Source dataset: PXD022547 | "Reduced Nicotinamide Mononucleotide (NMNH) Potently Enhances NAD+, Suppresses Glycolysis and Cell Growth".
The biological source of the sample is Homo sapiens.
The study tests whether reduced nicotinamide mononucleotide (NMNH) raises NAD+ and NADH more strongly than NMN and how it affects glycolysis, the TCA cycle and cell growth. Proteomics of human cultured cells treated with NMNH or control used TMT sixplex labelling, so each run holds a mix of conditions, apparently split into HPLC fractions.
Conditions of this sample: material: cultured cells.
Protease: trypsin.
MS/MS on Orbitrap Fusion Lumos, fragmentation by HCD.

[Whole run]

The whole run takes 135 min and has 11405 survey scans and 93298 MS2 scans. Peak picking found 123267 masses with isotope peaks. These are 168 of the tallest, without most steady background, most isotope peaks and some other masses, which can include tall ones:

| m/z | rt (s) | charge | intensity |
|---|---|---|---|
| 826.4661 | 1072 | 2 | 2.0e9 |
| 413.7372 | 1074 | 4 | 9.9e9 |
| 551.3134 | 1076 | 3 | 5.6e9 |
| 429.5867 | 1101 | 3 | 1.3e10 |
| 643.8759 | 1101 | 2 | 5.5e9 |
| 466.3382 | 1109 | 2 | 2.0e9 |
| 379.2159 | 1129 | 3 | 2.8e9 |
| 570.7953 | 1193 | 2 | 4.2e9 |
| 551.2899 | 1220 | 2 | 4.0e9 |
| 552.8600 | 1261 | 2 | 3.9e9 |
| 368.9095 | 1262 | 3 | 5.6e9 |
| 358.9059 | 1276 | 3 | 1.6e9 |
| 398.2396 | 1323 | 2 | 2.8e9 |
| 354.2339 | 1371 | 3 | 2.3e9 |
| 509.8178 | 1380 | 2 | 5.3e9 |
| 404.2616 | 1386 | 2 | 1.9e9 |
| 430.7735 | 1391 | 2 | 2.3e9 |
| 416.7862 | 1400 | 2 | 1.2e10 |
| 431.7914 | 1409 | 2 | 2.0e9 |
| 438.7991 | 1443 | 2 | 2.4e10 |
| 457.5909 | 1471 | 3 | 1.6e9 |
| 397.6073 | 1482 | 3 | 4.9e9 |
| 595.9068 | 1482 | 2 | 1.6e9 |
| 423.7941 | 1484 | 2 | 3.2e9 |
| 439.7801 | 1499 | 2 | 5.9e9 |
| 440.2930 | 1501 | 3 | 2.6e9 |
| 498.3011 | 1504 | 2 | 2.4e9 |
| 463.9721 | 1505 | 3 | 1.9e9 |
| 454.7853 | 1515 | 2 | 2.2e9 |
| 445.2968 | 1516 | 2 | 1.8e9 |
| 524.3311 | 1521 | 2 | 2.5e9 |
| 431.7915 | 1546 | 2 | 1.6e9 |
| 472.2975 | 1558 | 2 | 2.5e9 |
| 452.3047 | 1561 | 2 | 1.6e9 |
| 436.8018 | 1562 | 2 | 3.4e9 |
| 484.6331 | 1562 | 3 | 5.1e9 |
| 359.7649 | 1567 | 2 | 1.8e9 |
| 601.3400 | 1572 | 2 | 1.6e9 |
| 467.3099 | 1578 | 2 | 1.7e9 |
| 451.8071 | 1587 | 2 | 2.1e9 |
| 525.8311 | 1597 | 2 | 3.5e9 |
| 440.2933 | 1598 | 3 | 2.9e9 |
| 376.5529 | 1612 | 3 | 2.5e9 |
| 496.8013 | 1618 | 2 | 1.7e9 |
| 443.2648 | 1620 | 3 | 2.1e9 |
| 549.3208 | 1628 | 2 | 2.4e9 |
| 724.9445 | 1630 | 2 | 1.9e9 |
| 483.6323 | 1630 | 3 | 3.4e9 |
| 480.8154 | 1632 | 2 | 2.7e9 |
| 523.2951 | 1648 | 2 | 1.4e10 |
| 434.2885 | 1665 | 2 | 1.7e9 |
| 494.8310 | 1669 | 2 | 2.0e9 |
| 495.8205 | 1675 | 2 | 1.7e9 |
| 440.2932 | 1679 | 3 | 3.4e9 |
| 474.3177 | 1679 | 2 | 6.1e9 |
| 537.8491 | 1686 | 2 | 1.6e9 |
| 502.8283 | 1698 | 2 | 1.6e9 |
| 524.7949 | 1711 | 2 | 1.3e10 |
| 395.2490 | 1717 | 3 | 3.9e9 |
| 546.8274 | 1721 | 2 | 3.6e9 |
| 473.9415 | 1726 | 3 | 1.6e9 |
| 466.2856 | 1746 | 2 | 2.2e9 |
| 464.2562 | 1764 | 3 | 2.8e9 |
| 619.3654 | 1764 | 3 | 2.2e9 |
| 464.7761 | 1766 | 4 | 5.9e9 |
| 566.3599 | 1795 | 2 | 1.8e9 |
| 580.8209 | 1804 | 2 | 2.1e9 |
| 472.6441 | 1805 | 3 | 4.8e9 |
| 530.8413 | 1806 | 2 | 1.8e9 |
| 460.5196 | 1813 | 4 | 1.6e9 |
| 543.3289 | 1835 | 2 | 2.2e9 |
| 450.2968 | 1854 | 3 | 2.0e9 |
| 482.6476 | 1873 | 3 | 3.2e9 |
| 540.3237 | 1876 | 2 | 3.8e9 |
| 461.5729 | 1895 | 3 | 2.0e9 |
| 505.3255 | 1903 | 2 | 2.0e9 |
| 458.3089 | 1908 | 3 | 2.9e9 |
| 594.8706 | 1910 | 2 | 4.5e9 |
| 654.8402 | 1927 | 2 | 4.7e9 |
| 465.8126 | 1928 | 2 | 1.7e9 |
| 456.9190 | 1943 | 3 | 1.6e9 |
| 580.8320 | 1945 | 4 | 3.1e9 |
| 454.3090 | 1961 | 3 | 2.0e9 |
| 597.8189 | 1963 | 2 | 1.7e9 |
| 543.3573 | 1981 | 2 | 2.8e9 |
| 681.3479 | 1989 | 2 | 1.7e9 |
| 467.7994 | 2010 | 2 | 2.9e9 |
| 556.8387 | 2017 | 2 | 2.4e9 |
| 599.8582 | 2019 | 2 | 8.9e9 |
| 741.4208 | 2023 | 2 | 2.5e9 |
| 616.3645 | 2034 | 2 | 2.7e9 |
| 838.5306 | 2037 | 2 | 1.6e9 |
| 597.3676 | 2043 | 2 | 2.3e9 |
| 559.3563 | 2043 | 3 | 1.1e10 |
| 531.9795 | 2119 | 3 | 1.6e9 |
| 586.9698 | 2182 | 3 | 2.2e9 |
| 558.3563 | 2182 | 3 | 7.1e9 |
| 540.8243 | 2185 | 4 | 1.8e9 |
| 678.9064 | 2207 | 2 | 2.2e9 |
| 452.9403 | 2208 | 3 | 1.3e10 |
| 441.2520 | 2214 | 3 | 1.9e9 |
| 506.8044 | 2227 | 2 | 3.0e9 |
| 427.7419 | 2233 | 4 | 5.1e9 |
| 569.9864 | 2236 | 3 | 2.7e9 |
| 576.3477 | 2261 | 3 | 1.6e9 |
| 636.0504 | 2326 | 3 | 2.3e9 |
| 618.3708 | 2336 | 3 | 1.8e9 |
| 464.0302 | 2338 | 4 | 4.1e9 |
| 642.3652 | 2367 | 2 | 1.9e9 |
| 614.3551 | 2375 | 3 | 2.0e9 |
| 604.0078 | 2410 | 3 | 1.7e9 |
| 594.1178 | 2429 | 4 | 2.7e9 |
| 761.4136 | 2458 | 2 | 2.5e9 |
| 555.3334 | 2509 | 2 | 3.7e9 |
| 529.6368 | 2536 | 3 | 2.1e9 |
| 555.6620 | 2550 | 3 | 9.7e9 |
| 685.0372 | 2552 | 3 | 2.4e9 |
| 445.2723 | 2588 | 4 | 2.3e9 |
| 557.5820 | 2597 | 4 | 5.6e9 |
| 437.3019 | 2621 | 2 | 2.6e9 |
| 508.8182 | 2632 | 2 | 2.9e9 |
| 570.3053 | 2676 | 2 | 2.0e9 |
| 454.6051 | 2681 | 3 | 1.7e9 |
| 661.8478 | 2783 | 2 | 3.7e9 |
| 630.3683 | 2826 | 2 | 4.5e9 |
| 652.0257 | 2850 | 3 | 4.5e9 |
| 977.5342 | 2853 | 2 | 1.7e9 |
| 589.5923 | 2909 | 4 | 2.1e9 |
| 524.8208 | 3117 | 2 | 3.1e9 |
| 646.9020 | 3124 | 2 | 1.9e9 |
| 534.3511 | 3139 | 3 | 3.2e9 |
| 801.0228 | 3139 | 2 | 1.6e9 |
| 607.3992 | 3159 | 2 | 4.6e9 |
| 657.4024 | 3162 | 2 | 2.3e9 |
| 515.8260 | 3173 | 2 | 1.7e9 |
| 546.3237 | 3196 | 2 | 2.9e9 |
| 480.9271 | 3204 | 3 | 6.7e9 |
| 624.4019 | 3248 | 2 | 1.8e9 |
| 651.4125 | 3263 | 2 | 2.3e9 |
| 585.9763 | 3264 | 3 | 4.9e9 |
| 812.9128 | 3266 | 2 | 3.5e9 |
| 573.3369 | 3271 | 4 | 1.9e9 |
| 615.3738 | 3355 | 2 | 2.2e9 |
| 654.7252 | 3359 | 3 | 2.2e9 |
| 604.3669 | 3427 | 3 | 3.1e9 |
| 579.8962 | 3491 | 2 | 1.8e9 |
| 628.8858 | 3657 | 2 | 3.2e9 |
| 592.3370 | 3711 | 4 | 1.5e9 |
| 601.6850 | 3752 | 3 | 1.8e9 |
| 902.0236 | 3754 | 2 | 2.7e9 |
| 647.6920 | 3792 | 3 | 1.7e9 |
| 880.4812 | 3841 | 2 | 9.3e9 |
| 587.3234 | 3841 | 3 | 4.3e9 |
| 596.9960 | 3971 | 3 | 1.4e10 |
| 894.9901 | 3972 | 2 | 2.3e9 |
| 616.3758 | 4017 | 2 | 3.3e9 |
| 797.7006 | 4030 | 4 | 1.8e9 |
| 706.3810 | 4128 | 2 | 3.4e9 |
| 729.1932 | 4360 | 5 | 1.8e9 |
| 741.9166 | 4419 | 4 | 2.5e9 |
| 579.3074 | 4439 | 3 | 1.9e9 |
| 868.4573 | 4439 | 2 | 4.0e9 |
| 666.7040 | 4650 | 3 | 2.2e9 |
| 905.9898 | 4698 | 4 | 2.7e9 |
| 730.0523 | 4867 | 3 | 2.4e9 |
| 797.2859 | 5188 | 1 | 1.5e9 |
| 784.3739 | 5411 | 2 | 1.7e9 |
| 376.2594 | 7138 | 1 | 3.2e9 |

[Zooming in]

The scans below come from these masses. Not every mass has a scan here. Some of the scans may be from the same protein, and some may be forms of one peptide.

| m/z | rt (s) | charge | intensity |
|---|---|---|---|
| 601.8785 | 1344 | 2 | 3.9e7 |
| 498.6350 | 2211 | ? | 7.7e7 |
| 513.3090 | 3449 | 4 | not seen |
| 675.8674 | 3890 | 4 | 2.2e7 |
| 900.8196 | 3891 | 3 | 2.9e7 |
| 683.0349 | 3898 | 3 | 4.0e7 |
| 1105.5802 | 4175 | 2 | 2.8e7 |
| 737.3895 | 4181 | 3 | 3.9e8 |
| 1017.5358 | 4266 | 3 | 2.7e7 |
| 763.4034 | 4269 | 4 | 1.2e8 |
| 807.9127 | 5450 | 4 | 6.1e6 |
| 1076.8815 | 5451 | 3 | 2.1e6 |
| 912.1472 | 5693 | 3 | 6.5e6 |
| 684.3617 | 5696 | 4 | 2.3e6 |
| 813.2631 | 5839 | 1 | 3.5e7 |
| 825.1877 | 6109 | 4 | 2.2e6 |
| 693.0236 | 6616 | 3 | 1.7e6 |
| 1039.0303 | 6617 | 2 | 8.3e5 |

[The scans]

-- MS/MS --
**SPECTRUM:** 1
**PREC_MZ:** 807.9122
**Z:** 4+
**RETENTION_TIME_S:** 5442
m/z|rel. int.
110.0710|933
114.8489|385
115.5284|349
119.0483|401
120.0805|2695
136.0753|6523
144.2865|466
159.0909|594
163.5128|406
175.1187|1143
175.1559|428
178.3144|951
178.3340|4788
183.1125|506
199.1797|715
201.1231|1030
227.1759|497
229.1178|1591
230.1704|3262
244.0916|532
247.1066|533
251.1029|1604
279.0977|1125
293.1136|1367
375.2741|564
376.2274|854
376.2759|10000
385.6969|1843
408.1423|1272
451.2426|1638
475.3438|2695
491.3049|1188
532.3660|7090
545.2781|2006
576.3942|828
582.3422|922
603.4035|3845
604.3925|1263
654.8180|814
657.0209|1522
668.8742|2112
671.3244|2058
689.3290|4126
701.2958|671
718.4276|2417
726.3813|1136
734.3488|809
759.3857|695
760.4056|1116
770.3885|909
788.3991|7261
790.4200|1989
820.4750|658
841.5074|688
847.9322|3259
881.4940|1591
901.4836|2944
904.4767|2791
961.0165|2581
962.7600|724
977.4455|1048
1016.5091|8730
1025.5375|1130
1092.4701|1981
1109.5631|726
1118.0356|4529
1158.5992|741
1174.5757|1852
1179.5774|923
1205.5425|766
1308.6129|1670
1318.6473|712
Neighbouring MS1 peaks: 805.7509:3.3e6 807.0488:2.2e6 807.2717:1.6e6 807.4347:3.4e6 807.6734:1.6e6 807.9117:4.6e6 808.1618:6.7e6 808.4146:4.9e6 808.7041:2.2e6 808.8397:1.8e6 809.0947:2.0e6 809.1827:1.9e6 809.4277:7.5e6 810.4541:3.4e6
Peak identities: y1 +K[TMT6plex] (376.2759), y2 +V (475.3438), y3 +G (532.3660), y4 +A (603.4035), y5 +D (718.4276), y6 +Y (881.4940), y10++ (668.8742), y11++ +D (726.3813), y12++ +Q (790.4200), y13++ +D (847.9322), y14++ +I (904.4767), y15++ +L (961.0165), y16++ +E (1025.5375), b3 +[TMT6plex]-AED (545.2781), b5 +GS (689.3290), b6 +V (788.3991), b7 +I (901.4836), b8 +D (1016.5091), b9 +Y (1179.5774), b10 +E (1308.6129), b18++ (1118.0356), b19++ +L (1174.5757), b5-H2O (671.3244), b6-H2O (770.3885), a6 (760.4056), int(LI-CO) (199.1797), int(ID-CO) (201.1231), int(LI) (227.1759), int(ID) (229.1178), int(DQ) (244.0916), int(DY-CO) (251.1029), int(DY) (279.0977), int(YE) (293.1136), int(DYE) (408.1423), Imm-Y (136.0753), intact tag (230.1704)
Candidates, best first: {"[TMT6plex]-AEDGSVIDYELIDQDARDLYDAGVK[TMT6plex]": 0.99}
From: Annexin A2 (ANXA2, P07355)

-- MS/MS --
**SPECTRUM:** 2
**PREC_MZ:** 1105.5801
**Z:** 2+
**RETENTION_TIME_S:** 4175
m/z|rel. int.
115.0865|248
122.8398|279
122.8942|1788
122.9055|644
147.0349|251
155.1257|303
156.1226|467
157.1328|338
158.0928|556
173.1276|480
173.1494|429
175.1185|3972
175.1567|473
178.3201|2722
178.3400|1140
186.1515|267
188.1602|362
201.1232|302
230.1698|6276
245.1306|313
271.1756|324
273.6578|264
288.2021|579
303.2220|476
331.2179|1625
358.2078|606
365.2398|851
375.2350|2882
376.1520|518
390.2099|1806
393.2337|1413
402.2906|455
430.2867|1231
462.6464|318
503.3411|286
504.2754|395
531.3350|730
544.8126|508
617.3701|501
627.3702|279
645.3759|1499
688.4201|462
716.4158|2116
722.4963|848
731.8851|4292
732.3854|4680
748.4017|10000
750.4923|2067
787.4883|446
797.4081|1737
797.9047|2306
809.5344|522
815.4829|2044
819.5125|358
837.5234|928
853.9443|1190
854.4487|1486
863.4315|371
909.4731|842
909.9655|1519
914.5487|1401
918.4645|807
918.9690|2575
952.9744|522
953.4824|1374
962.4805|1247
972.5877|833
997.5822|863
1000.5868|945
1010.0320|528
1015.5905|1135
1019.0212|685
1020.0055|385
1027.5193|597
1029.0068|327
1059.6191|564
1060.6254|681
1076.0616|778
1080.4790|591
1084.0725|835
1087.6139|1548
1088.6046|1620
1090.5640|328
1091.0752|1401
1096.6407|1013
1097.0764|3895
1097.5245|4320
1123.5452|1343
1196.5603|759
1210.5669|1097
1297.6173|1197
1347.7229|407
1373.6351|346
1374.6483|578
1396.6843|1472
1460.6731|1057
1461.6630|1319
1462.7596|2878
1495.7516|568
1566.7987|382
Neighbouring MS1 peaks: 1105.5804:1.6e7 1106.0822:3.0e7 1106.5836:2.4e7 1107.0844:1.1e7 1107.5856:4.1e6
Peak identities: y1 +R (175.1185), y2 +I (288.2021), y3 +S (375.2350), y4 +E (504.2754), y5 +L (617.3701), y6 +M (748.4017), y7 +D (863.4315), y9 +PY (1123.5452), y10 +S (1210.5669), y11 +Y (1373.6351), y12 +S (1460.6731), y13++ +K[TMT6plex] (909.4731), b1 +[TMT6plex]-Y (393.2337), b2 +K[TMT6plex] (750.4923), b3 +S (837.5234), b4 +Y (1000.5868), b5 +S (1087.6139), b7 +PY (1347.7229), b8 +D (1462.7596), b8++ (731.8851), b9++ +M (797.4081), b10++ +L (853.9443), b11++ +E (918.4645), y1-NH3 (158.0928), y2-NH3 (271.1756), y3-NH3 (358.2078), b3-H2O (819.5125), b11-NH3++ (909.9655), b12-H2O++ (952.9744), b12-NH3++ (953.4824), a1 (365.2398), a2 (722.4963), a3 (809.5344), a4 (972.5877), a5 (1059.6191), parent-NH3++ (1097.0764), int(SI-CO) (173.1276), int(SI) (201.1232), int(ML) (245.1306), int(PYD) (376.1520), intact tag (230.1698), b8++ isotope (732.3854), b9++ isotope (797.9047), b10++ isotope (854.4487), a5 isotope (1060.6254), y11 isotope (1374.6483)
Candidates, best first: {"[TMT6plex]-YK[TMT6plex]SYSPYDMLESIR": 0.99}
From: Annexin A2 (ANXA2, P07355) (or a close relative)
Looks chimeric with: [TMT6plex]-TVTNAVVTVPAYFNDSQR, 2+, precursor 1106.08. Ions: y3 (390.2099), b2 (430.2867), b3 (531.3350), b4 (645.3759), b5 (716.4158), b6 (815.4829), b7 (914.5487), y11 (1297.6173), y12 (1396.6843), y13 (1495.7516), y14 (1566.7987)

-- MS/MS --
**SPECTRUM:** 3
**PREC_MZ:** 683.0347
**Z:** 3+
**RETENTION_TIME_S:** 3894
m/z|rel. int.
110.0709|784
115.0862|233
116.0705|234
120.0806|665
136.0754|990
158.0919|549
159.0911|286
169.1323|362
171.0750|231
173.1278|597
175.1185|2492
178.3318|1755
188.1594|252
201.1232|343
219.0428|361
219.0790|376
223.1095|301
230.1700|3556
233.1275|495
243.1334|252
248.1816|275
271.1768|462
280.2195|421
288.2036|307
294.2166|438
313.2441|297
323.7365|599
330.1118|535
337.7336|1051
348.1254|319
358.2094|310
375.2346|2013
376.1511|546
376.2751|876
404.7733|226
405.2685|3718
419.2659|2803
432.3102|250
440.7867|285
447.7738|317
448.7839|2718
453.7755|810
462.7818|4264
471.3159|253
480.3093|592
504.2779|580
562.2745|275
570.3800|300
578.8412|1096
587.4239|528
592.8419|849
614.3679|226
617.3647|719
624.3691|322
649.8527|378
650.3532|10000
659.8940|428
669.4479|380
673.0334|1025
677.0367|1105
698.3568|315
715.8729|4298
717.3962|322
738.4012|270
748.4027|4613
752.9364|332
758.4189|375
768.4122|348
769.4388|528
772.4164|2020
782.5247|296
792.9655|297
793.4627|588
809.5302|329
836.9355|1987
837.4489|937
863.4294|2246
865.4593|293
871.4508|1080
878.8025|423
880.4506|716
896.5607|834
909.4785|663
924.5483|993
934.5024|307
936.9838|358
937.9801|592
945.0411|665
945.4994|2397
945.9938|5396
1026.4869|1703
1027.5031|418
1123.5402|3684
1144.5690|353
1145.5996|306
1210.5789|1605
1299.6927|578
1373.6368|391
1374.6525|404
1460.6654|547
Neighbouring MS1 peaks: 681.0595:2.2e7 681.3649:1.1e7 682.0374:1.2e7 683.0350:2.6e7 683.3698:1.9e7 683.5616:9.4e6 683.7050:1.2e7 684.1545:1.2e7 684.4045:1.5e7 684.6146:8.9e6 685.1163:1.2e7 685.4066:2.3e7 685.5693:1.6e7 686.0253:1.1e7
Relative to scan 2, this peptide measures about 163.06 Da lighter. Shared peaks include that scan's y4, y5, y6, y7, y9, y10, y11 and y12. Moved by the same mass, divided by the ion's charge: scan 2's b2 to 587.4239 (b1 here), b5 to 924.5483 (b4 here), b8 to 1299.6927 (b7 here), b8++ to 650.3532 (b7++ here), b9++ to 715.8729 (b8++ here).
Peak identities: y1 +R (175.1185), y2 +I (288.2036), y3 +S (375.2346), y4 +E (504.2779), y5 +L (617.3647), y6 +M (748.4027), y7 +D (863.4294), y8 +Y (1026.4869), y9 +P (1123.5402), y9++ (562.2745), y10 +S (1210.5789), y11 +Y (1373.6368), y12 +S (1460.6654), b1 +[TMT6plex]-K[TMT6plex] (587.4239), b1++ (294.2166), b2++ +S (337.7336), b3++ +Y (419.2659), b4 +S (924.5483), b4++ (462.7818), b6++ +PY (592.8419), b7 +D (1299.6927), b7++ (650.3532), b8++ +M (715.8729), b9++ +L (772.4164), b10++ +E (836.9355), b11++ +S (880.4506), b12++ +I (936.9838), y1-NH3 (158.0919), y2-NH3 (271.1768), y3-NH3 (358.2094), b4-H2O++ (453.7755), b11-H2O++ (871.4508), a3 (809.5302), a4 (896.5607), parent-H2O+++ (677.0367), int(SI-CO) (173.1278), int(SI) (201.1232), int(LE) (243.1334), int(PYD) (376.1511), Imm-Y (136.0754), intact tag (230.1700)
Candidates, best first: {"[TMT6plex]-K[TMT6plex]SYSPYDMLESIR": 0.99}
From: Annexin A2 (ANXA2, P07355) (or a close relative)

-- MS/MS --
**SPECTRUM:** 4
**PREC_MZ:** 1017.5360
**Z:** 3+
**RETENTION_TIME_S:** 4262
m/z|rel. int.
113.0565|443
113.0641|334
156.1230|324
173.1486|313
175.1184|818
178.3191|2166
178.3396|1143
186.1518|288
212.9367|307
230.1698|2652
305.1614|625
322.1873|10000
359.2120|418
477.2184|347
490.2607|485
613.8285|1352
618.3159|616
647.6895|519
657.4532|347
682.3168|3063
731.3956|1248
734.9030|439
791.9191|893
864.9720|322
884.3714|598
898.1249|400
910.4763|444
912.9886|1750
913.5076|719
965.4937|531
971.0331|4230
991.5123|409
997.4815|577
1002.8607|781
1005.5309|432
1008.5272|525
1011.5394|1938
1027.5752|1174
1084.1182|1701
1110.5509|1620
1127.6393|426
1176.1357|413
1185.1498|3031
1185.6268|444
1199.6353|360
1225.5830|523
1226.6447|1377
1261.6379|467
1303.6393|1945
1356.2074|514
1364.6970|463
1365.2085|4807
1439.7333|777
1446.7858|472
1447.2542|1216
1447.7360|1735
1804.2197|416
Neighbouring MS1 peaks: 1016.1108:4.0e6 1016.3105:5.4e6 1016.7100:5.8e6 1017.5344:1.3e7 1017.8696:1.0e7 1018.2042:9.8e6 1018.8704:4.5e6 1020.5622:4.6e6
Peak identities: y1 +R (175.1184), y2 +F (322.1873), y6 (682.3168), y8 +SD (884.3714), y10 +II (1110.5509), y11 +D (1225.5830), y12++ +K[TMT6plex] (791.9191), y14++ +LE (912.9886), y17++ +K[TMT6plex]TD (1199.6353), b1 +[TMT6plex]-E (359.2120), b2 +M (490.2607), b6 (1226.6447), b6++ (613.8285), b8++ +LE (734.9030), b9++ +K[TMT6plex] (913.5076), b10++ +D (971.0331), b11++ +I (1027.5752), b12++ +I (1084.1182), b13++ +S (1127.6393), b14++ +D (1185.1498), b18++ (1365.2085), y2-NH3 (305.1614), y4-NH3 (477.2184), b14-H2O++ (1176.1357), b18-H2O++ (1356.2074), parent-H2O+++ (1011.5394), intact tag (230.1698)
Candidates, best first: {"[TMT6plex]-EMYK[TMT6plex]TDLEK[TMT6plex]DIISDTSGDFR": 0.99}
From: Annexin A2 (ANXA2, P07355) (or a close relative)

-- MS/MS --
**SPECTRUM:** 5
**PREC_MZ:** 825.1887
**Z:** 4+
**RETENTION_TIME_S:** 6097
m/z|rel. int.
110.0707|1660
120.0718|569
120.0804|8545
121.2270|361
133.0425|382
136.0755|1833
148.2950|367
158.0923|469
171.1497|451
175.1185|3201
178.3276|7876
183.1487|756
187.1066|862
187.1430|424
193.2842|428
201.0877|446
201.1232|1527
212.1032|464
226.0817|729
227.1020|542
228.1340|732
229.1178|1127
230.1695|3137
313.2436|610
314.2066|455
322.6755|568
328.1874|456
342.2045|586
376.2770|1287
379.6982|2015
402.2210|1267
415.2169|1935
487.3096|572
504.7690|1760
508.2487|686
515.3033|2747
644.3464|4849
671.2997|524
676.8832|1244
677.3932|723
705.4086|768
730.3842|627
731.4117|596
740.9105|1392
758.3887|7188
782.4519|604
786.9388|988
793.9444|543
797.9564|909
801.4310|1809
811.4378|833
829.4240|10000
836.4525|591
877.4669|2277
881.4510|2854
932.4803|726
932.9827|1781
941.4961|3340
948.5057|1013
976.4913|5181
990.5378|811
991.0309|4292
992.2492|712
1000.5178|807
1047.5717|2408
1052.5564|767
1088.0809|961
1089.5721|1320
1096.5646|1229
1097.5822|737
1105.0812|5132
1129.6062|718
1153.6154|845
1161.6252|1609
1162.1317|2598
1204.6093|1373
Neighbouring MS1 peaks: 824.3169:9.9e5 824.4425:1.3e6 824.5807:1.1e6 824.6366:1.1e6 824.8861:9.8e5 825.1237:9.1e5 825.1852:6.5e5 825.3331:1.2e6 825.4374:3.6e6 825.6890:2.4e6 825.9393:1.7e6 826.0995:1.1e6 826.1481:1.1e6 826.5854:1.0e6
Peak identities: y1 +R (175.1185), y4 +FAD (508.2487), y7 +PLY (881.4510), y9++ +NK[TMT6plex] (676.8832), y10++ +Q (740.9105), y12++ +C[Carbamidomethyl]I (877.4669), y13++ +Q (941.4961), y14++ +V (991.0309), y15++ +L (1047.5717), y16++ +N[Deamidated] (1105.0812), y17++ +L (1161.6252), b2 +[TMT6plex]-GD (402.2210), b3 +L (515.3033), b4 +E (644.3464), b5 +N (758.3887), b6 +A (829.4240), b7 +F (976.4913), b8 +L (1089.5721), b9 +N[Deamidated] (1204.6093), y1-NH3 (158.0923), y13-H2O++ (932.4803), y13-NH3++ (932.9827), y16-NH3++ (1096.5646), a3 (487.3096), a6 (801.4310), a7 (948.5057), int(DL-CO) (201.1232), int(VQ) (228.1340), int(DL) (229.1178), int(N[Deamidated]LV) (328.1874), int(LN[Deamidated]L) (342.2045), Imm-F (120.0804), Imm-C(cam) (133.0425), Imm-Y (136.0755), intact tag (230.1695), y17++ isotope (1162.1317)
Candidates, best first: {"[TMT6plex]-GDLENAFLN[Deamidated]LVQC[Carbamidomethyl]IQNK[TMT6plex]PLYFADR": 0.99}
From: Annexin A2 (ANXA2, P07355)

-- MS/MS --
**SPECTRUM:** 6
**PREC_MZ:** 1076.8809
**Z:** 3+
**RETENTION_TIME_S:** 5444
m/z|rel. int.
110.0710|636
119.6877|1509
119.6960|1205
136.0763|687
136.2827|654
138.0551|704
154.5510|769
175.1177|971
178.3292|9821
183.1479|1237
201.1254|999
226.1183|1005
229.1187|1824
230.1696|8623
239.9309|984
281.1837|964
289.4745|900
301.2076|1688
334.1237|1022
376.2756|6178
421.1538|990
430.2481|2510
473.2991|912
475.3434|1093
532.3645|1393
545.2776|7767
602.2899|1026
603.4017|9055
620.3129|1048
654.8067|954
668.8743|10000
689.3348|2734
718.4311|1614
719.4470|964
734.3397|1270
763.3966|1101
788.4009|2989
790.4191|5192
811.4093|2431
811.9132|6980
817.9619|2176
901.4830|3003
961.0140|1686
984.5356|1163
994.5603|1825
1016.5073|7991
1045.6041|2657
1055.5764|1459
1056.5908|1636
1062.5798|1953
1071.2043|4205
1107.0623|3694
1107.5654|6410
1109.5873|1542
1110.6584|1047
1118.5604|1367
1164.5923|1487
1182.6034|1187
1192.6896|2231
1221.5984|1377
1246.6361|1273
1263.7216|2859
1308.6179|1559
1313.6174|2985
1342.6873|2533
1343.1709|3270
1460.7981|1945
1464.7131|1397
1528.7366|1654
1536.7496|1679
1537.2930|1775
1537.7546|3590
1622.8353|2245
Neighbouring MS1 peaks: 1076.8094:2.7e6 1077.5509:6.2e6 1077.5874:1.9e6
Same neutral mass as scan 1, in a different charge state and at about the same time. The peaks in common include that scan's y1, y2, y3, y4, y5, y10++, y12++ and y15++.
Peak identities: y1 +K[TMT6plex] (376.2756), y2 +V (475.3434), y3 +G (532.3645), y4 +A (603.4017), y5 +D (718.4311), y7 +LY (994.5603), y8 +D (1109.5873), y10++ +AR (668.8743), y12++ +QD (790.4191), y15++ +LID (961.0140), y17++ +YE (1107.0623), y18++ +D (1164.5923), y22++ (1342.6873), y24++ +ED (1464.7131), b1 +[TMT6plex]-A (301.2076), b2 +E (430.2481), b3 +D (545.2776), b4 +G (602.2899), b5 +S (689.3348), b6 +V (788.4009), b7 +I (901.4830), b8 +D (1016.5073), b10 +YE (1308.6179), b21++ (1313.6174), parent-NH3+++ (1071.2043), int(ID) (229.1187), Imm-Y (136.0763), intact tag (230.1696), y17++ isotope (1107.5654)
Candidates, best first: {"[TMT6plex]-AEDGSVIDYELIDQDARDLYDAGVK[TMT6plex]": 0.99}
From: Annexin A2 (ANXA2, P07355)

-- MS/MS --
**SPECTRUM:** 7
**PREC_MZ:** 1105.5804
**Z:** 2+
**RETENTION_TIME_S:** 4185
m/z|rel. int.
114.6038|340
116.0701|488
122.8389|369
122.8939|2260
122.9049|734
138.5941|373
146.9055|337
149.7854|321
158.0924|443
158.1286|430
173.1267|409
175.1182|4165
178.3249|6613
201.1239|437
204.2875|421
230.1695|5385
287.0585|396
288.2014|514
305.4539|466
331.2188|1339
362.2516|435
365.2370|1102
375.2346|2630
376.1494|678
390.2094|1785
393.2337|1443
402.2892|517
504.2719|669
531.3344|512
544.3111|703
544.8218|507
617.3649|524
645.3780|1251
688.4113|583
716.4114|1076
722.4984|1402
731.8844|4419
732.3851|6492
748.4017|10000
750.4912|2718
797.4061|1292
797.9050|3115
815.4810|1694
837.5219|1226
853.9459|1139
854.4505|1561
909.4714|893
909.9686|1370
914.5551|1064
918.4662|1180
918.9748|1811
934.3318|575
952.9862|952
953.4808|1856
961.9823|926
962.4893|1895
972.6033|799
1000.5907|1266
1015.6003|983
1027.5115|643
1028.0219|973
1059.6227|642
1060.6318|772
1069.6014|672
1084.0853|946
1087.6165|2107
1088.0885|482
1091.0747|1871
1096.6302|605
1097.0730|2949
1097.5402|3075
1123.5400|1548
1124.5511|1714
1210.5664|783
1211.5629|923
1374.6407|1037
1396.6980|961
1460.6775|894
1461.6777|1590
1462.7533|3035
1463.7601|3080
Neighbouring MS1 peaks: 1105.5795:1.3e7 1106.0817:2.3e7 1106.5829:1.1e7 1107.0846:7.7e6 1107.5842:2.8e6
Same precursor as scan 2 and at about the same time. The peaks in common include scan 2's y3, y4, y5, y6, y9, y10, y12 and y13++.
Peak identities: y1 +R (175.1182), y2 +I (288.2014), y3 +S (375.2346), y4 +E (504.2719), y5 +L (617.3649), y6 +M (748.4017), y9 +PYD (1123.5400), y10 +S (1210.5664), y12 +SY (1460.6775), y13++ +K[TMT6plex] (909.4714), b1 +[TMT6plex]-Y (393.2337), b2 +K[TMT6plex] (750.4912), b3 +S (837.5219), b4 +Y (1000.5907), b5 +S (1087.6165), b8 +PYD (1462.7533), b8++ (731.8844), b9++ +M (797.4061), b10++ +L (853.9459), b11++ +E (918.4662), b12++ +S (961.9823), y1-NH3 (158.0924), b5-H2O (1069.6014), b11-NH3++ (909.9686), b12-H2O++ (952.9862), b12-NH3++ (953.4808), a1 (365.2370), a2 (722.4984), a5 (1059.6227), parent-NH3++ (1097.0730), int(SI-CO) (173.1267), int(SI) (201.1239), int(PYD) (376.1494), intact tag (230.1695), b8++ isotope (732.3851), b10++ isotope (854.4505), b11++ isotope (918.9748), b12++ isotope (962.4893), a5 isotope (1060.6318), y9 isotope (1124.5511), y10 isotope (1211.5629), b8 isotope (1463.7601)
Candidates, best first: {"[TMT6plex]-YK[TMT6plex]SYSPYDMLESIR": 0.99}
From: Annexin A2 (ANXA2, P07355) (or a close relative)
Looks chimeric with: [TMT6plex]-TVTNAVVTVPAYFNDSQR, 2+, precursor 1106.08. Ions: y3 (390.2094), b3 (531.3344), b4 (645.3780), b5 (716.4114), b6 (815.4810), b7 (914.5551), b8 (1015.6003)

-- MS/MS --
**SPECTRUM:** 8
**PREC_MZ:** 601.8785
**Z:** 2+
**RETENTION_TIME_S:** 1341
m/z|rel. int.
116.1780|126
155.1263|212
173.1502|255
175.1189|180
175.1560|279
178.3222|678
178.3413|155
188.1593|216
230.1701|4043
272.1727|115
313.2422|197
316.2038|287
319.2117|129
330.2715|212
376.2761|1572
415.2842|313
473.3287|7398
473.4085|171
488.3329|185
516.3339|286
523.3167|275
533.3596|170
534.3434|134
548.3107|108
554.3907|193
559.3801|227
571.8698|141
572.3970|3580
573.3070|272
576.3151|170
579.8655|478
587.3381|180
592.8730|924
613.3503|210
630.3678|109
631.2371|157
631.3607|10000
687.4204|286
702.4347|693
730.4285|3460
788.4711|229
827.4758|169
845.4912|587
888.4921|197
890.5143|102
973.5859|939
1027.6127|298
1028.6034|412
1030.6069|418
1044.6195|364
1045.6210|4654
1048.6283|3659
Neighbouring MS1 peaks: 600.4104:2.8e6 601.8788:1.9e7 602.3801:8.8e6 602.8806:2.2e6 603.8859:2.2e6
Peak identities: y1 +K[TMT6plex] (376.2761), y2 +P (473.3287), y3 +V (572.3970), y4 +D (687.4204), y5 +T (788.4711), y6 +G (845.4912), b2 +K[TMT6plex]G (415.2842), b3 +T (516.3339), b4 +D (631.3607), b5 +V (730.4285), b6 +P (827.4758), b4-H2O (613.3503), a1 (330.2715), a5 (702.4347), parent-H2O++ (592.8730), intact tag (230.1701)
Candidates, best first: {"K[TMT6plex]GTDVPK[TMT6plex]": 0.80, "[TMT6plex]-KGTDVPK[TMT6plex]": 0.10}
Localization is not certain.
From: Annexin A2 (ANXA2, P07355) (or a close relative)

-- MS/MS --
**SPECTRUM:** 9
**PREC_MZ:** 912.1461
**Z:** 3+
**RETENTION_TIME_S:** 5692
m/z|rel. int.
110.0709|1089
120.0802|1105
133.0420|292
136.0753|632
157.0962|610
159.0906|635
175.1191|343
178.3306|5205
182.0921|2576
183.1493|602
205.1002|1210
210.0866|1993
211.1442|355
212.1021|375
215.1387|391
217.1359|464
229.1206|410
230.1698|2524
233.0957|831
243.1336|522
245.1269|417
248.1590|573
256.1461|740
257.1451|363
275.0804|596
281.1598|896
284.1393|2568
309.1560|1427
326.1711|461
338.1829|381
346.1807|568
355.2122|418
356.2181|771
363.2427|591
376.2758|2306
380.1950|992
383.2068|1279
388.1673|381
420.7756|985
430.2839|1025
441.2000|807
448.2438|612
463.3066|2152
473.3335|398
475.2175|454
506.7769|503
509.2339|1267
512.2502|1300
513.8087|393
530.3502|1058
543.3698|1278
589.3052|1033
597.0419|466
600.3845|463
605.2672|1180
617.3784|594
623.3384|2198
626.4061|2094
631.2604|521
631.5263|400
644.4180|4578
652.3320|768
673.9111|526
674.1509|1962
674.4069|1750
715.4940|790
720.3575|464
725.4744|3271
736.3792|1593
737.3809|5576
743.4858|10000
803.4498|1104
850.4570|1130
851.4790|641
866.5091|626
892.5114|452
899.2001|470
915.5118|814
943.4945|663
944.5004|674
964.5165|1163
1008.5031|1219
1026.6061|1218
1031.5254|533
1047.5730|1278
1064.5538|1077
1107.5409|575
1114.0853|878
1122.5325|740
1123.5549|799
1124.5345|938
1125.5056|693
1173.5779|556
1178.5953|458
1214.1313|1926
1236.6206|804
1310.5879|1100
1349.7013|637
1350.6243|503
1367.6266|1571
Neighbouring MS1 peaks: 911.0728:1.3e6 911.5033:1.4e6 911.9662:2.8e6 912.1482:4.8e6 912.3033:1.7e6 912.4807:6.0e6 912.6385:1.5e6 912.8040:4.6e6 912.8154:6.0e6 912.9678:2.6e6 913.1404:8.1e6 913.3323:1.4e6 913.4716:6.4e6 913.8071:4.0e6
Peak identities: y1 +K[TMT6plex] (376.2758), y2 +S (463.3066), y3 +C[Carbamidomethyl] (623.3384), y4 +N (737.3809), y5 +I (850.4570), y6 +N (964.5165), y7 +C[Carbamidomethyl] (1124.5345), y9 +GE (1310.5879), y10 +G (1367.6266), b2 +[TMT6plex]-SI (430.2839), b3 +L (543.3698), b4 +T (644.4180), b5 +V (743.4858), b7 +PW (1026.6061), y4-NH3 (720.3575), b4-H2O (626.4061), b5-H2O (725.4744), a5 (715.4940), int(VPW) (383.2068), int(C[Carbamidomethyl]NI) (388.1673), int(PWVE) (512.2502), Imm-C(cam) (133.0420), Imm-W (159.0906), intact tag (230.1698)
Candidates, best first: {"[TMT6plex]-SILTVPWVELGGEC[Carbamidomethyl]NINC[Carbamidomethyl]SK[TMT6plex]": 0.99}
From: Oxysterol-binding protein-related protein 9 (OSBPL9, Q96SU4)

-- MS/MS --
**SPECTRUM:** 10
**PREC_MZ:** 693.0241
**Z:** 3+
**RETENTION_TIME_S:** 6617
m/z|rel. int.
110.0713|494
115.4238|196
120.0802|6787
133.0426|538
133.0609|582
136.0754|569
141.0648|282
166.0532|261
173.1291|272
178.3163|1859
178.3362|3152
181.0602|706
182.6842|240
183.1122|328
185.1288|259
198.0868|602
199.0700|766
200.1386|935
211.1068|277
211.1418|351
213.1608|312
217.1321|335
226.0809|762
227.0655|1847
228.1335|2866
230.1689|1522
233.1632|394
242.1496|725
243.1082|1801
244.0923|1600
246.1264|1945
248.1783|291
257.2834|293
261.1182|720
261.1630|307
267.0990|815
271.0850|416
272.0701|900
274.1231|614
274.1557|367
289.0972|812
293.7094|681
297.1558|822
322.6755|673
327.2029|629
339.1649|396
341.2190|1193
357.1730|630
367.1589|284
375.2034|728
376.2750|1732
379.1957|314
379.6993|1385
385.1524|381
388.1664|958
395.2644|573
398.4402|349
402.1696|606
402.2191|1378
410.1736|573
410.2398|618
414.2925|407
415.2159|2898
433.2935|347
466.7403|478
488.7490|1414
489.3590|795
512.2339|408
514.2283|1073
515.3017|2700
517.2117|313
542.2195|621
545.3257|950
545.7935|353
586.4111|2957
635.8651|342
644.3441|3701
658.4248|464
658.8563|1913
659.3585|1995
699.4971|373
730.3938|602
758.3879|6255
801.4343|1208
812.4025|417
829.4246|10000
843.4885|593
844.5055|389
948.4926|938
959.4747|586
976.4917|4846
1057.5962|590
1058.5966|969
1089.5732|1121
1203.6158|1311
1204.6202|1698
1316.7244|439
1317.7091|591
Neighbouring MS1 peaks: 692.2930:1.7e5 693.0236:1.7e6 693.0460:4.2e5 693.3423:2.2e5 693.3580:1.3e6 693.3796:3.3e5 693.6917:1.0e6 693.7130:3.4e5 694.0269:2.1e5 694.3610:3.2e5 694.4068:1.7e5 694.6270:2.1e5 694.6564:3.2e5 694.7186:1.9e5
Relative to scan 5, this peptide measures about 1220.68 Da lighter. Shared peaks include scan 5's b2, b3, b4, b5, b6, b7 and b8.
Peak identities: y1 +N (133.0609), y2 +Q (261.1182), b2 +[TMT6plex]-GD (402.2191), b3 +L (515.3017), b4 +E (644.3441), b5 +N (758.3879), b6 +A (829.4246), b7 +F (976.4917), b8 +L (1089.5732), b9 +N (1203.6158), y2-H2O (243.1082), y2-NH3 (244.0923), y3-NH3 (357.1730), y4-NH3 (517.2117), b6-NH3 (812.4025), b7-NH3 (959.4747), a5 (730.3938), a6 (801.4343), a7 (948.4926), int(NLV) (327.2029), int(LNL) (341.2190), int(FLN) (375.2034), int(VQC[Carbamidomethyl]) (388.1664), Imm-F (120.0802), Imm-C(cam) (133.0426), intact tag (230.1689), b9 isotope (1204.6202)
Candidates, best first: {"[TMT6plex]-GDLENAFLNLVQC[Carbamidomethyl]IQN": 0.99}
From: Annexin A2 (ANXA2, P07355)

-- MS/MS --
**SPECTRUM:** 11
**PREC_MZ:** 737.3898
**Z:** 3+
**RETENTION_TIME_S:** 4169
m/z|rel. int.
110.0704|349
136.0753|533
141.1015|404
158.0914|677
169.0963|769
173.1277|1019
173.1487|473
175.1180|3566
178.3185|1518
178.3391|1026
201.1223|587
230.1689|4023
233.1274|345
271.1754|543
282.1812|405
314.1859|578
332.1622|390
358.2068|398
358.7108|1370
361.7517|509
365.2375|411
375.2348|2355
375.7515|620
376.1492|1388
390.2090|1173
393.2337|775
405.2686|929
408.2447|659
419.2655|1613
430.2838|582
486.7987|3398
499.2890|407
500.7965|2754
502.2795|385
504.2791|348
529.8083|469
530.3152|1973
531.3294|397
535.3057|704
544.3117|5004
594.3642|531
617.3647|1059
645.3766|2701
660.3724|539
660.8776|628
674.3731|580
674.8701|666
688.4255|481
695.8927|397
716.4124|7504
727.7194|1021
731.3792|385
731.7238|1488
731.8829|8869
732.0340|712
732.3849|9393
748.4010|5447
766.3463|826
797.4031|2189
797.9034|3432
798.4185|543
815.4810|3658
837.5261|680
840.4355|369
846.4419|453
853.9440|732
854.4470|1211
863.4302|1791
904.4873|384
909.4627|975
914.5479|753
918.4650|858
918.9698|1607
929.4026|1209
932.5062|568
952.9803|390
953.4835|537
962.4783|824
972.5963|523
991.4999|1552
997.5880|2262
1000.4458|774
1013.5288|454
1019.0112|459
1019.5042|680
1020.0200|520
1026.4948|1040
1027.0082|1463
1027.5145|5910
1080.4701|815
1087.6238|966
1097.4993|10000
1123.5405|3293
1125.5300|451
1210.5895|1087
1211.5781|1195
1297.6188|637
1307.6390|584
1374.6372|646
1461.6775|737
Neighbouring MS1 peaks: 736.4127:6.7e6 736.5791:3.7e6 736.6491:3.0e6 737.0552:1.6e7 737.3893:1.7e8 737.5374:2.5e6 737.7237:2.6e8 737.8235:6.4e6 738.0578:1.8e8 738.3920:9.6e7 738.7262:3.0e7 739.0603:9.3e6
Same neutral mass as scan 7, in a different charge state and at about the same time. Shared peaks include that scan's y1, y3, y4, y5, y6, y9, y10 and y13++.
Peak identities: y1 +R (175.1180), y3 +SI (375.2348), y4 +E (504.2791), y5 +L (617.3647), y6 +M (748.4010), y7 +D (863.4302), y8 +Y (1026.4948), y9 +P (1123.5405), y10 +S (1210.5895), y13++ +K[TMT6plex]SY (909.4627), b1 +[TMT6plex]-Y (393.2337), b2++ +K[TMT6plex] (375.7515), b3 +S (837.5261), b3++ (419.2655), b4++ +Y (500.7965), b5 +S (1087.6238), b5++ (544.3117), b7++ +PY (674.3731), b8++ +D (731.8829), b9++ +M (797.4031), b10++ +L (853.9440), b11++ +E (918.4650), y1-NH3 (158.0914), y2-NH3 (271.1754), y3-NH3 (358.2068), b5-H2O++ (535.3057), b12-H2O++ (952.9803), b12-NH3++ (953.4835), a1 (365.2375), parent-H2O+++ (731.3792), parent-NH3+++ (731.7238), int(PYD) (376.1492), Imm-Y (136.0753), intact tag (230.1689), b7++ isotope (674.8701), b8++ isotope (732.3849), b9++ isotope (797.9034), b10++ isotope (854.4470), b11++ isotope (918.9698)
Candidates, best first: {"[TMT6plex]-YK[TMT6plex]SYSPYDMLESIR": 0.99}
From: Annexin A2 (ANXA2, P07355) (or a close relative)
Looks chimeric with: [TMT6plex]-TVTNAVVTVPAYFNDSQR, 3+, precursor 737.72. Ions: y3 (390.2090), b2 (430.2838), b4 (645.3766), b5 (716.4124), y6 (766.3463), b6 (815.4810), b7 (914.5479), y8 (1000.4458), y9 (1097.4993), y11 (1297.6188)

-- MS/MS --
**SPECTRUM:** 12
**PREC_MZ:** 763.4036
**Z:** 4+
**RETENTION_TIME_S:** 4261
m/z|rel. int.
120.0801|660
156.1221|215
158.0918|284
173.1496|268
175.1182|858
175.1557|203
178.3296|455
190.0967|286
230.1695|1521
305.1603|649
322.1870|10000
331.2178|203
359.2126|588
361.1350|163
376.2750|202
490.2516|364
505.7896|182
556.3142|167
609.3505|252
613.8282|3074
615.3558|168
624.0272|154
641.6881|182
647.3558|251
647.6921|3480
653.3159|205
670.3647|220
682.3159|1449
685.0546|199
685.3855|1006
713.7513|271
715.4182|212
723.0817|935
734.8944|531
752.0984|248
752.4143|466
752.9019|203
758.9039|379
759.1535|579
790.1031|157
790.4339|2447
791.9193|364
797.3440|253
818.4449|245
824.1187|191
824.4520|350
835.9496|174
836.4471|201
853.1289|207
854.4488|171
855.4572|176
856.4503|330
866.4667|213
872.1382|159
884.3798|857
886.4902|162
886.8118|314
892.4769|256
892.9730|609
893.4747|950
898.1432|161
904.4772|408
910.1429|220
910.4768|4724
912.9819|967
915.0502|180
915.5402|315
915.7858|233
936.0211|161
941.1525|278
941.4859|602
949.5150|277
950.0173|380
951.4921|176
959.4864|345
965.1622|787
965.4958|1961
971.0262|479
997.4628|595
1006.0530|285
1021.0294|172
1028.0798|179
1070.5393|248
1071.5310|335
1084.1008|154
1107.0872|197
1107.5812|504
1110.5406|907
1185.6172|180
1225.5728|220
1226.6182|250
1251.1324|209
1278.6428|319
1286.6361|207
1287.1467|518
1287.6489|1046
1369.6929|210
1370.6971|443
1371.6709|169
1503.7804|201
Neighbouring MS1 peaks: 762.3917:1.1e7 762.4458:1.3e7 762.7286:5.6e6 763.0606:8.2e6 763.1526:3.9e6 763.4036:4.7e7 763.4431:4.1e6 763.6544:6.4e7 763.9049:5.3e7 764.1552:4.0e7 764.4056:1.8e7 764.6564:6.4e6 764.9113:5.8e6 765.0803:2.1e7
The same neutral mass as scan 4, in a different charge state and at about the same time. Shared peaks include that scan's y1, y2, y6, y8, y10, y11, y12++ and y14++.
Peak identities: y1 +R (175.1182), y2 +F (322.1870), y6 (682.3159), y7 +D (797.3440), y8 +S (884.3798), y9 +I (997.4628), y10 +I (1110.5406), y11 +D (1225.5728), y12++ +K[TMT6plex] (791.9193), y13++ +E (856.4503), y14++ +L (912.9819), y16++ +TD (1021.0294), y18+++ +YK[TMT6plex] (854.4488), y19+++ +M (898.1432), b1 +[TMT6plex]-E (359.2126), b2 +M (490.2516), b3 +Y (653.3159), b4++ +K[TMT6plex] (505.7896), b5++ +T (556.3142), b6++ +D (613.8282), b7++ +L (670.3647), b8++ +E (734.8944), b9+++ +K[TMT6plex] (609.3505), b10++ +D (971.0262), b10+++ (647.6921), b11+++ +I (685.3855), b12+++ +I (723.0817), b13+++ +S (752.0984), b14+++ +D (790.4339), b15+++ +T (824.1187), b16+++ +S (853.1289), b17+++ +G (872.1382), b18+++ +D (910.4768), y1-NH3 (158.0918), y2-NH3 (305.1603), y14-NH3++ (904.4772), a1 (331.2178), parent-H2O++++ (758.9039), parent-NH3++++ (759.1535), int(DTSG) (361.1350), int(DLEK[TMT6plex]) (715.4182), Imm-F (120.0801), intact tag (230.1695), b15+++ isotope (824.4520)
Candidates, best first: {"[TMT6plex]-EMYK[TMT6plex]TDLEK[TMT6plex]DIISDTSGDFR": 0.99}
From: Annexin A2 (ANXA2, P07355) (or a close relative)

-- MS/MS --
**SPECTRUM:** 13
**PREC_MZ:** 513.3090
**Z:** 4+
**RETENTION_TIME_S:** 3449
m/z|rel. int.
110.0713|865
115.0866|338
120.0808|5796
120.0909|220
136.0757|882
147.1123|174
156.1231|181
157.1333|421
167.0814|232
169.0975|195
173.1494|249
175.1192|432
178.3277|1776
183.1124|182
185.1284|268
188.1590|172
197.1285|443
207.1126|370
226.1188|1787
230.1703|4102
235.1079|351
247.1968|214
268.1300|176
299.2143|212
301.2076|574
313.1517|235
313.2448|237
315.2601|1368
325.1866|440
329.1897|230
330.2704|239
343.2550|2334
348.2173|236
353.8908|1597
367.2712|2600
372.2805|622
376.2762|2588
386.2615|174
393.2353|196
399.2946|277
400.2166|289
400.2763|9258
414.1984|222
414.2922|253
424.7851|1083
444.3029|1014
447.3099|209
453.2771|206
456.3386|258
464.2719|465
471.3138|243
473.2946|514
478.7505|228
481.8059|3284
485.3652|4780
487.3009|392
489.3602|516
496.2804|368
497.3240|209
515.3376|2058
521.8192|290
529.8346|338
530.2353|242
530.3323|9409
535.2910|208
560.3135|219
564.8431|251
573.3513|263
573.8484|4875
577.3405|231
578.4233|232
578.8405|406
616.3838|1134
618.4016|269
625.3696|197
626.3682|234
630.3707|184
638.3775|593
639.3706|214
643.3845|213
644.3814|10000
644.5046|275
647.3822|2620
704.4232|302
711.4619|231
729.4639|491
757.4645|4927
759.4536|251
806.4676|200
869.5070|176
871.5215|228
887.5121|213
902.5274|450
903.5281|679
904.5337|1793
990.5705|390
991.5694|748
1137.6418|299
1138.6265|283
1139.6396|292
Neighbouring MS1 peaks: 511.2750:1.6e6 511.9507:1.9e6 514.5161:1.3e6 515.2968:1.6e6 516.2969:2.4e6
Peak identities: y1 +K[TMT6plex] (376.2762), y2++ +K[TMT6plex] (367.2712), y3++ +D (424.7851), y4++ +N (481.8059), y5++ +P (530.3323), y5+++ (353.8908), y6++ +S (573.8484), y7++ +F (647.3822), b1 +[TMT6plex]-I (343.2550), b2 +T (444.3029), b3 +A (515.3376), b4 +E (644.3814), b5 +I (757.4645), b6 +F (904.5337), b7 +S (991.5694), y4-NH3++ (473.2946), y5-NH3++ (521.8192), y6-H2O++ (564.8431), y7-H2O++ (638.3775), b3-H2O (497.3240), b4-H2O (626.3682), a1 (315.2601), a4 (616.3838), int(FS-CO) (207.1126), int(FS) (235.1079), Imm-F (120.0808), intact tag (230.1703)
Candidates, best first: {"[TMT6plex]-ITAEIFSPNDK[TMT6plex]K[TMT6plex]": 0.99}
From: Oxysterol-binding protein-related protein 9 (OSBPL9, Q96SU4)

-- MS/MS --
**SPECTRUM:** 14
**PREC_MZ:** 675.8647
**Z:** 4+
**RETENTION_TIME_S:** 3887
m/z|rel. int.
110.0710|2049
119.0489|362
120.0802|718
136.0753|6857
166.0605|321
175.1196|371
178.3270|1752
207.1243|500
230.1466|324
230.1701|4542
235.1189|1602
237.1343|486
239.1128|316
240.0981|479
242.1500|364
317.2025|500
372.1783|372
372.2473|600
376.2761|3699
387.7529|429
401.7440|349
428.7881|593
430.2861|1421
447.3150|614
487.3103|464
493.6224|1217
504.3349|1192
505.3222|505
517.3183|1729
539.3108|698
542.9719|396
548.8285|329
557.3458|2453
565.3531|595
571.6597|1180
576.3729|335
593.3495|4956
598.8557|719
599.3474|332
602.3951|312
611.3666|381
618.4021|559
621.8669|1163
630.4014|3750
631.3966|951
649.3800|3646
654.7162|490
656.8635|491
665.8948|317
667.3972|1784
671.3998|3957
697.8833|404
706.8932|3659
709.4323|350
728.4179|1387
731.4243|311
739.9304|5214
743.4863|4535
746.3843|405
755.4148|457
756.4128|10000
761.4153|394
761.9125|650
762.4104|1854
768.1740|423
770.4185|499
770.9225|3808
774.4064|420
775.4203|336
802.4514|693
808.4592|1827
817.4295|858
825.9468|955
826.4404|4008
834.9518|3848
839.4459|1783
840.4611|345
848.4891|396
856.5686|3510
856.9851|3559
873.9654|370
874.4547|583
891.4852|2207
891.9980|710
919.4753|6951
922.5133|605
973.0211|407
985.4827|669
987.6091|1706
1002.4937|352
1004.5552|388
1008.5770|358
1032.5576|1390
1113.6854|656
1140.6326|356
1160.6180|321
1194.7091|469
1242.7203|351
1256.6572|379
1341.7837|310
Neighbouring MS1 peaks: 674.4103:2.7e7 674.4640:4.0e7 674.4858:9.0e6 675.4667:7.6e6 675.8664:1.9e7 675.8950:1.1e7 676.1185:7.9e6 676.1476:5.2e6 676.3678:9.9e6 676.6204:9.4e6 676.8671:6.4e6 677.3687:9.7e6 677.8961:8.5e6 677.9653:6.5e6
Peak identities: y1 +K[TMT6plex] (376.2761), y2 +Q (504.3349), y3 +Y (667.3972), y5 +GD (839.4459), y6++ +K[TMT6plex] (598.8557), y7++ +T (649.3800), y8++ +D (706.8932), y9++ +Q (770.9225), y10++ +Q (834.9518), y11++ +I (891.4852), y12++ +Y (973.0211), b1 +[TMT6plex]-S (317.2025), b2 +L (430.2861), b3 +Y (593.3495), b4 +Y (756.4128), b5 +Y (919.4753), b6 +I (1032.5576), b7 +Q (1160.6180), y2-NH3 (487.3103), y8-H2O++ (697.8833), y9-H2O++ (761.9125), y9-NH3++ (762.4104), y10-H2O++ (825.9468), y10-NH3++ (826.4404), a3 (565.3531), a4 (728.4179), int(IQ) (242.1500), Imm-Y (136.0753), intact tag (230.1701)
Candidates, best first: {"[TMT6plex]-SLYYYIQQDTK[TMT6plex]GDYQK[TMT6plex]": 0.99}
From: Annexin A2 (ANXA2, P07355) (or a close relative)

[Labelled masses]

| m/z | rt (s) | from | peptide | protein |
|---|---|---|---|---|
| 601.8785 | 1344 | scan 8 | K[TMT6plex]GTDVPK[TMT6plex] (site uncertain) | ANXA2 (or a close relative) |
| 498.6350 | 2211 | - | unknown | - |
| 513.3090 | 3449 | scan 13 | [TMT6plex]-ITAEIFSPNDK[TMT6plex]K[TMT6plex] | OSBPL9 |
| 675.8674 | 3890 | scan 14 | [TMT6plex]-SLYYYIQQDTK[TMT6plex]GDYQK[TMT6plex] | ANXA2 (or a close relative) |
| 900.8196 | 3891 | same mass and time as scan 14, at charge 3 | [TMT6plex]-SLYYYIQQDTK[TMT6plex]GDYQK[TMT6plex] | ANXA2 (or a close relative) |
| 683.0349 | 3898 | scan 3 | [TMT6plex]-K[TMT6plex]SYSPYDMLESIR | ANXA2 (or a close relative) |
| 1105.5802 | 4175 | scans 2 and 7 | [TMT6plex]-YK[TMT6plex]SYSPYDMLESIR | ANXA2 (or a close relative) |
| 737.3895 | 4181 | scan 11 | [TMT6plex]-YK[TMT6plex]SYSPYDMLESIR | ANXA2 (or a close relative) |
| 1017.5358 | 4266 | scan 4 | [TMT6plex]-EMYK[TMT6plex]TDLEK[TMT6plex]DIISDTSGDFR | ANXA2 (or a close relative) |
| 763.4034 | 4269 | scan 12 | [TMT6plex]-EMYK[TMT6plex]TDLEK[TMT6plex]DIISDTSGDFR | ANXA2 (or a close relative) |
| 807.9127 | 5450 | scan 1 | [TMT6plex]-AEDGSVIDYELIDQDARDLYDAGVK[TMT6plex] | ANXA2 |
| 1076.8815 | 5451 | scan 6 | [TMT6plex]-AEDGSVIDYELIDQDARDLYDAGVK[TMT6plex] | ANXA2 |
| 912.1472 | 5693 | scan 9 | [TMT6plex]-SILTVPWVELGGEC[Carbamidomethyl]NINC[Carbamidomethyl]SK[TMT6plex] | OSBPL9 |
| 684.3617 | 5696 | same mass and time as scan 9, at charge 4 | [TMT6plex]-SILTVPWVELGGEC[Carbamidomethyl]NINC[Carbamidomethyl]SK[TMT6plex] | OSBPL9 |
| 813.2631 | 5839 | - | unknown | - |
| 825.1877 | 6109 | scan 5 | [TMT6plex]-GDLENAFLN[Deamidated]LVQC[Carbamidomethyl]IQNK[TMT6plex]PLYFADR | ANXA2 |
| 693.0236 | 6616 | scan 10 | [TMT6plex]-GDLENAFLNLVQC[Carbamidomethyl]IQN | ANXA2 |
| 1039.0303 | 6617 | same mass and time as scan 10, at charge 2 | [TMT6plex]-GDLENAFLNLVQC[Carbamidomethyl]IQN | ANXA2 |

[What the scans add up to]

- Scans 1, 2, 3, 4, 5, 6, 7, 8, 10, 11, 12 and 14: 8 peptides of Annexin A2 (ANXA2, P07355). These scans cover residues 149-168, 180-204, 206-212, 232-245, 250-273 and 314-329 of its 339 residues. 5 of the peptides could also come from a close relative.
- Scans 9 and 13: 2 peptides of Oxysterol-binding protein-related protein 9 (OSBPL9, Q96SU4). These scans cover residues 564-583 and 605-616 of its 736 residues.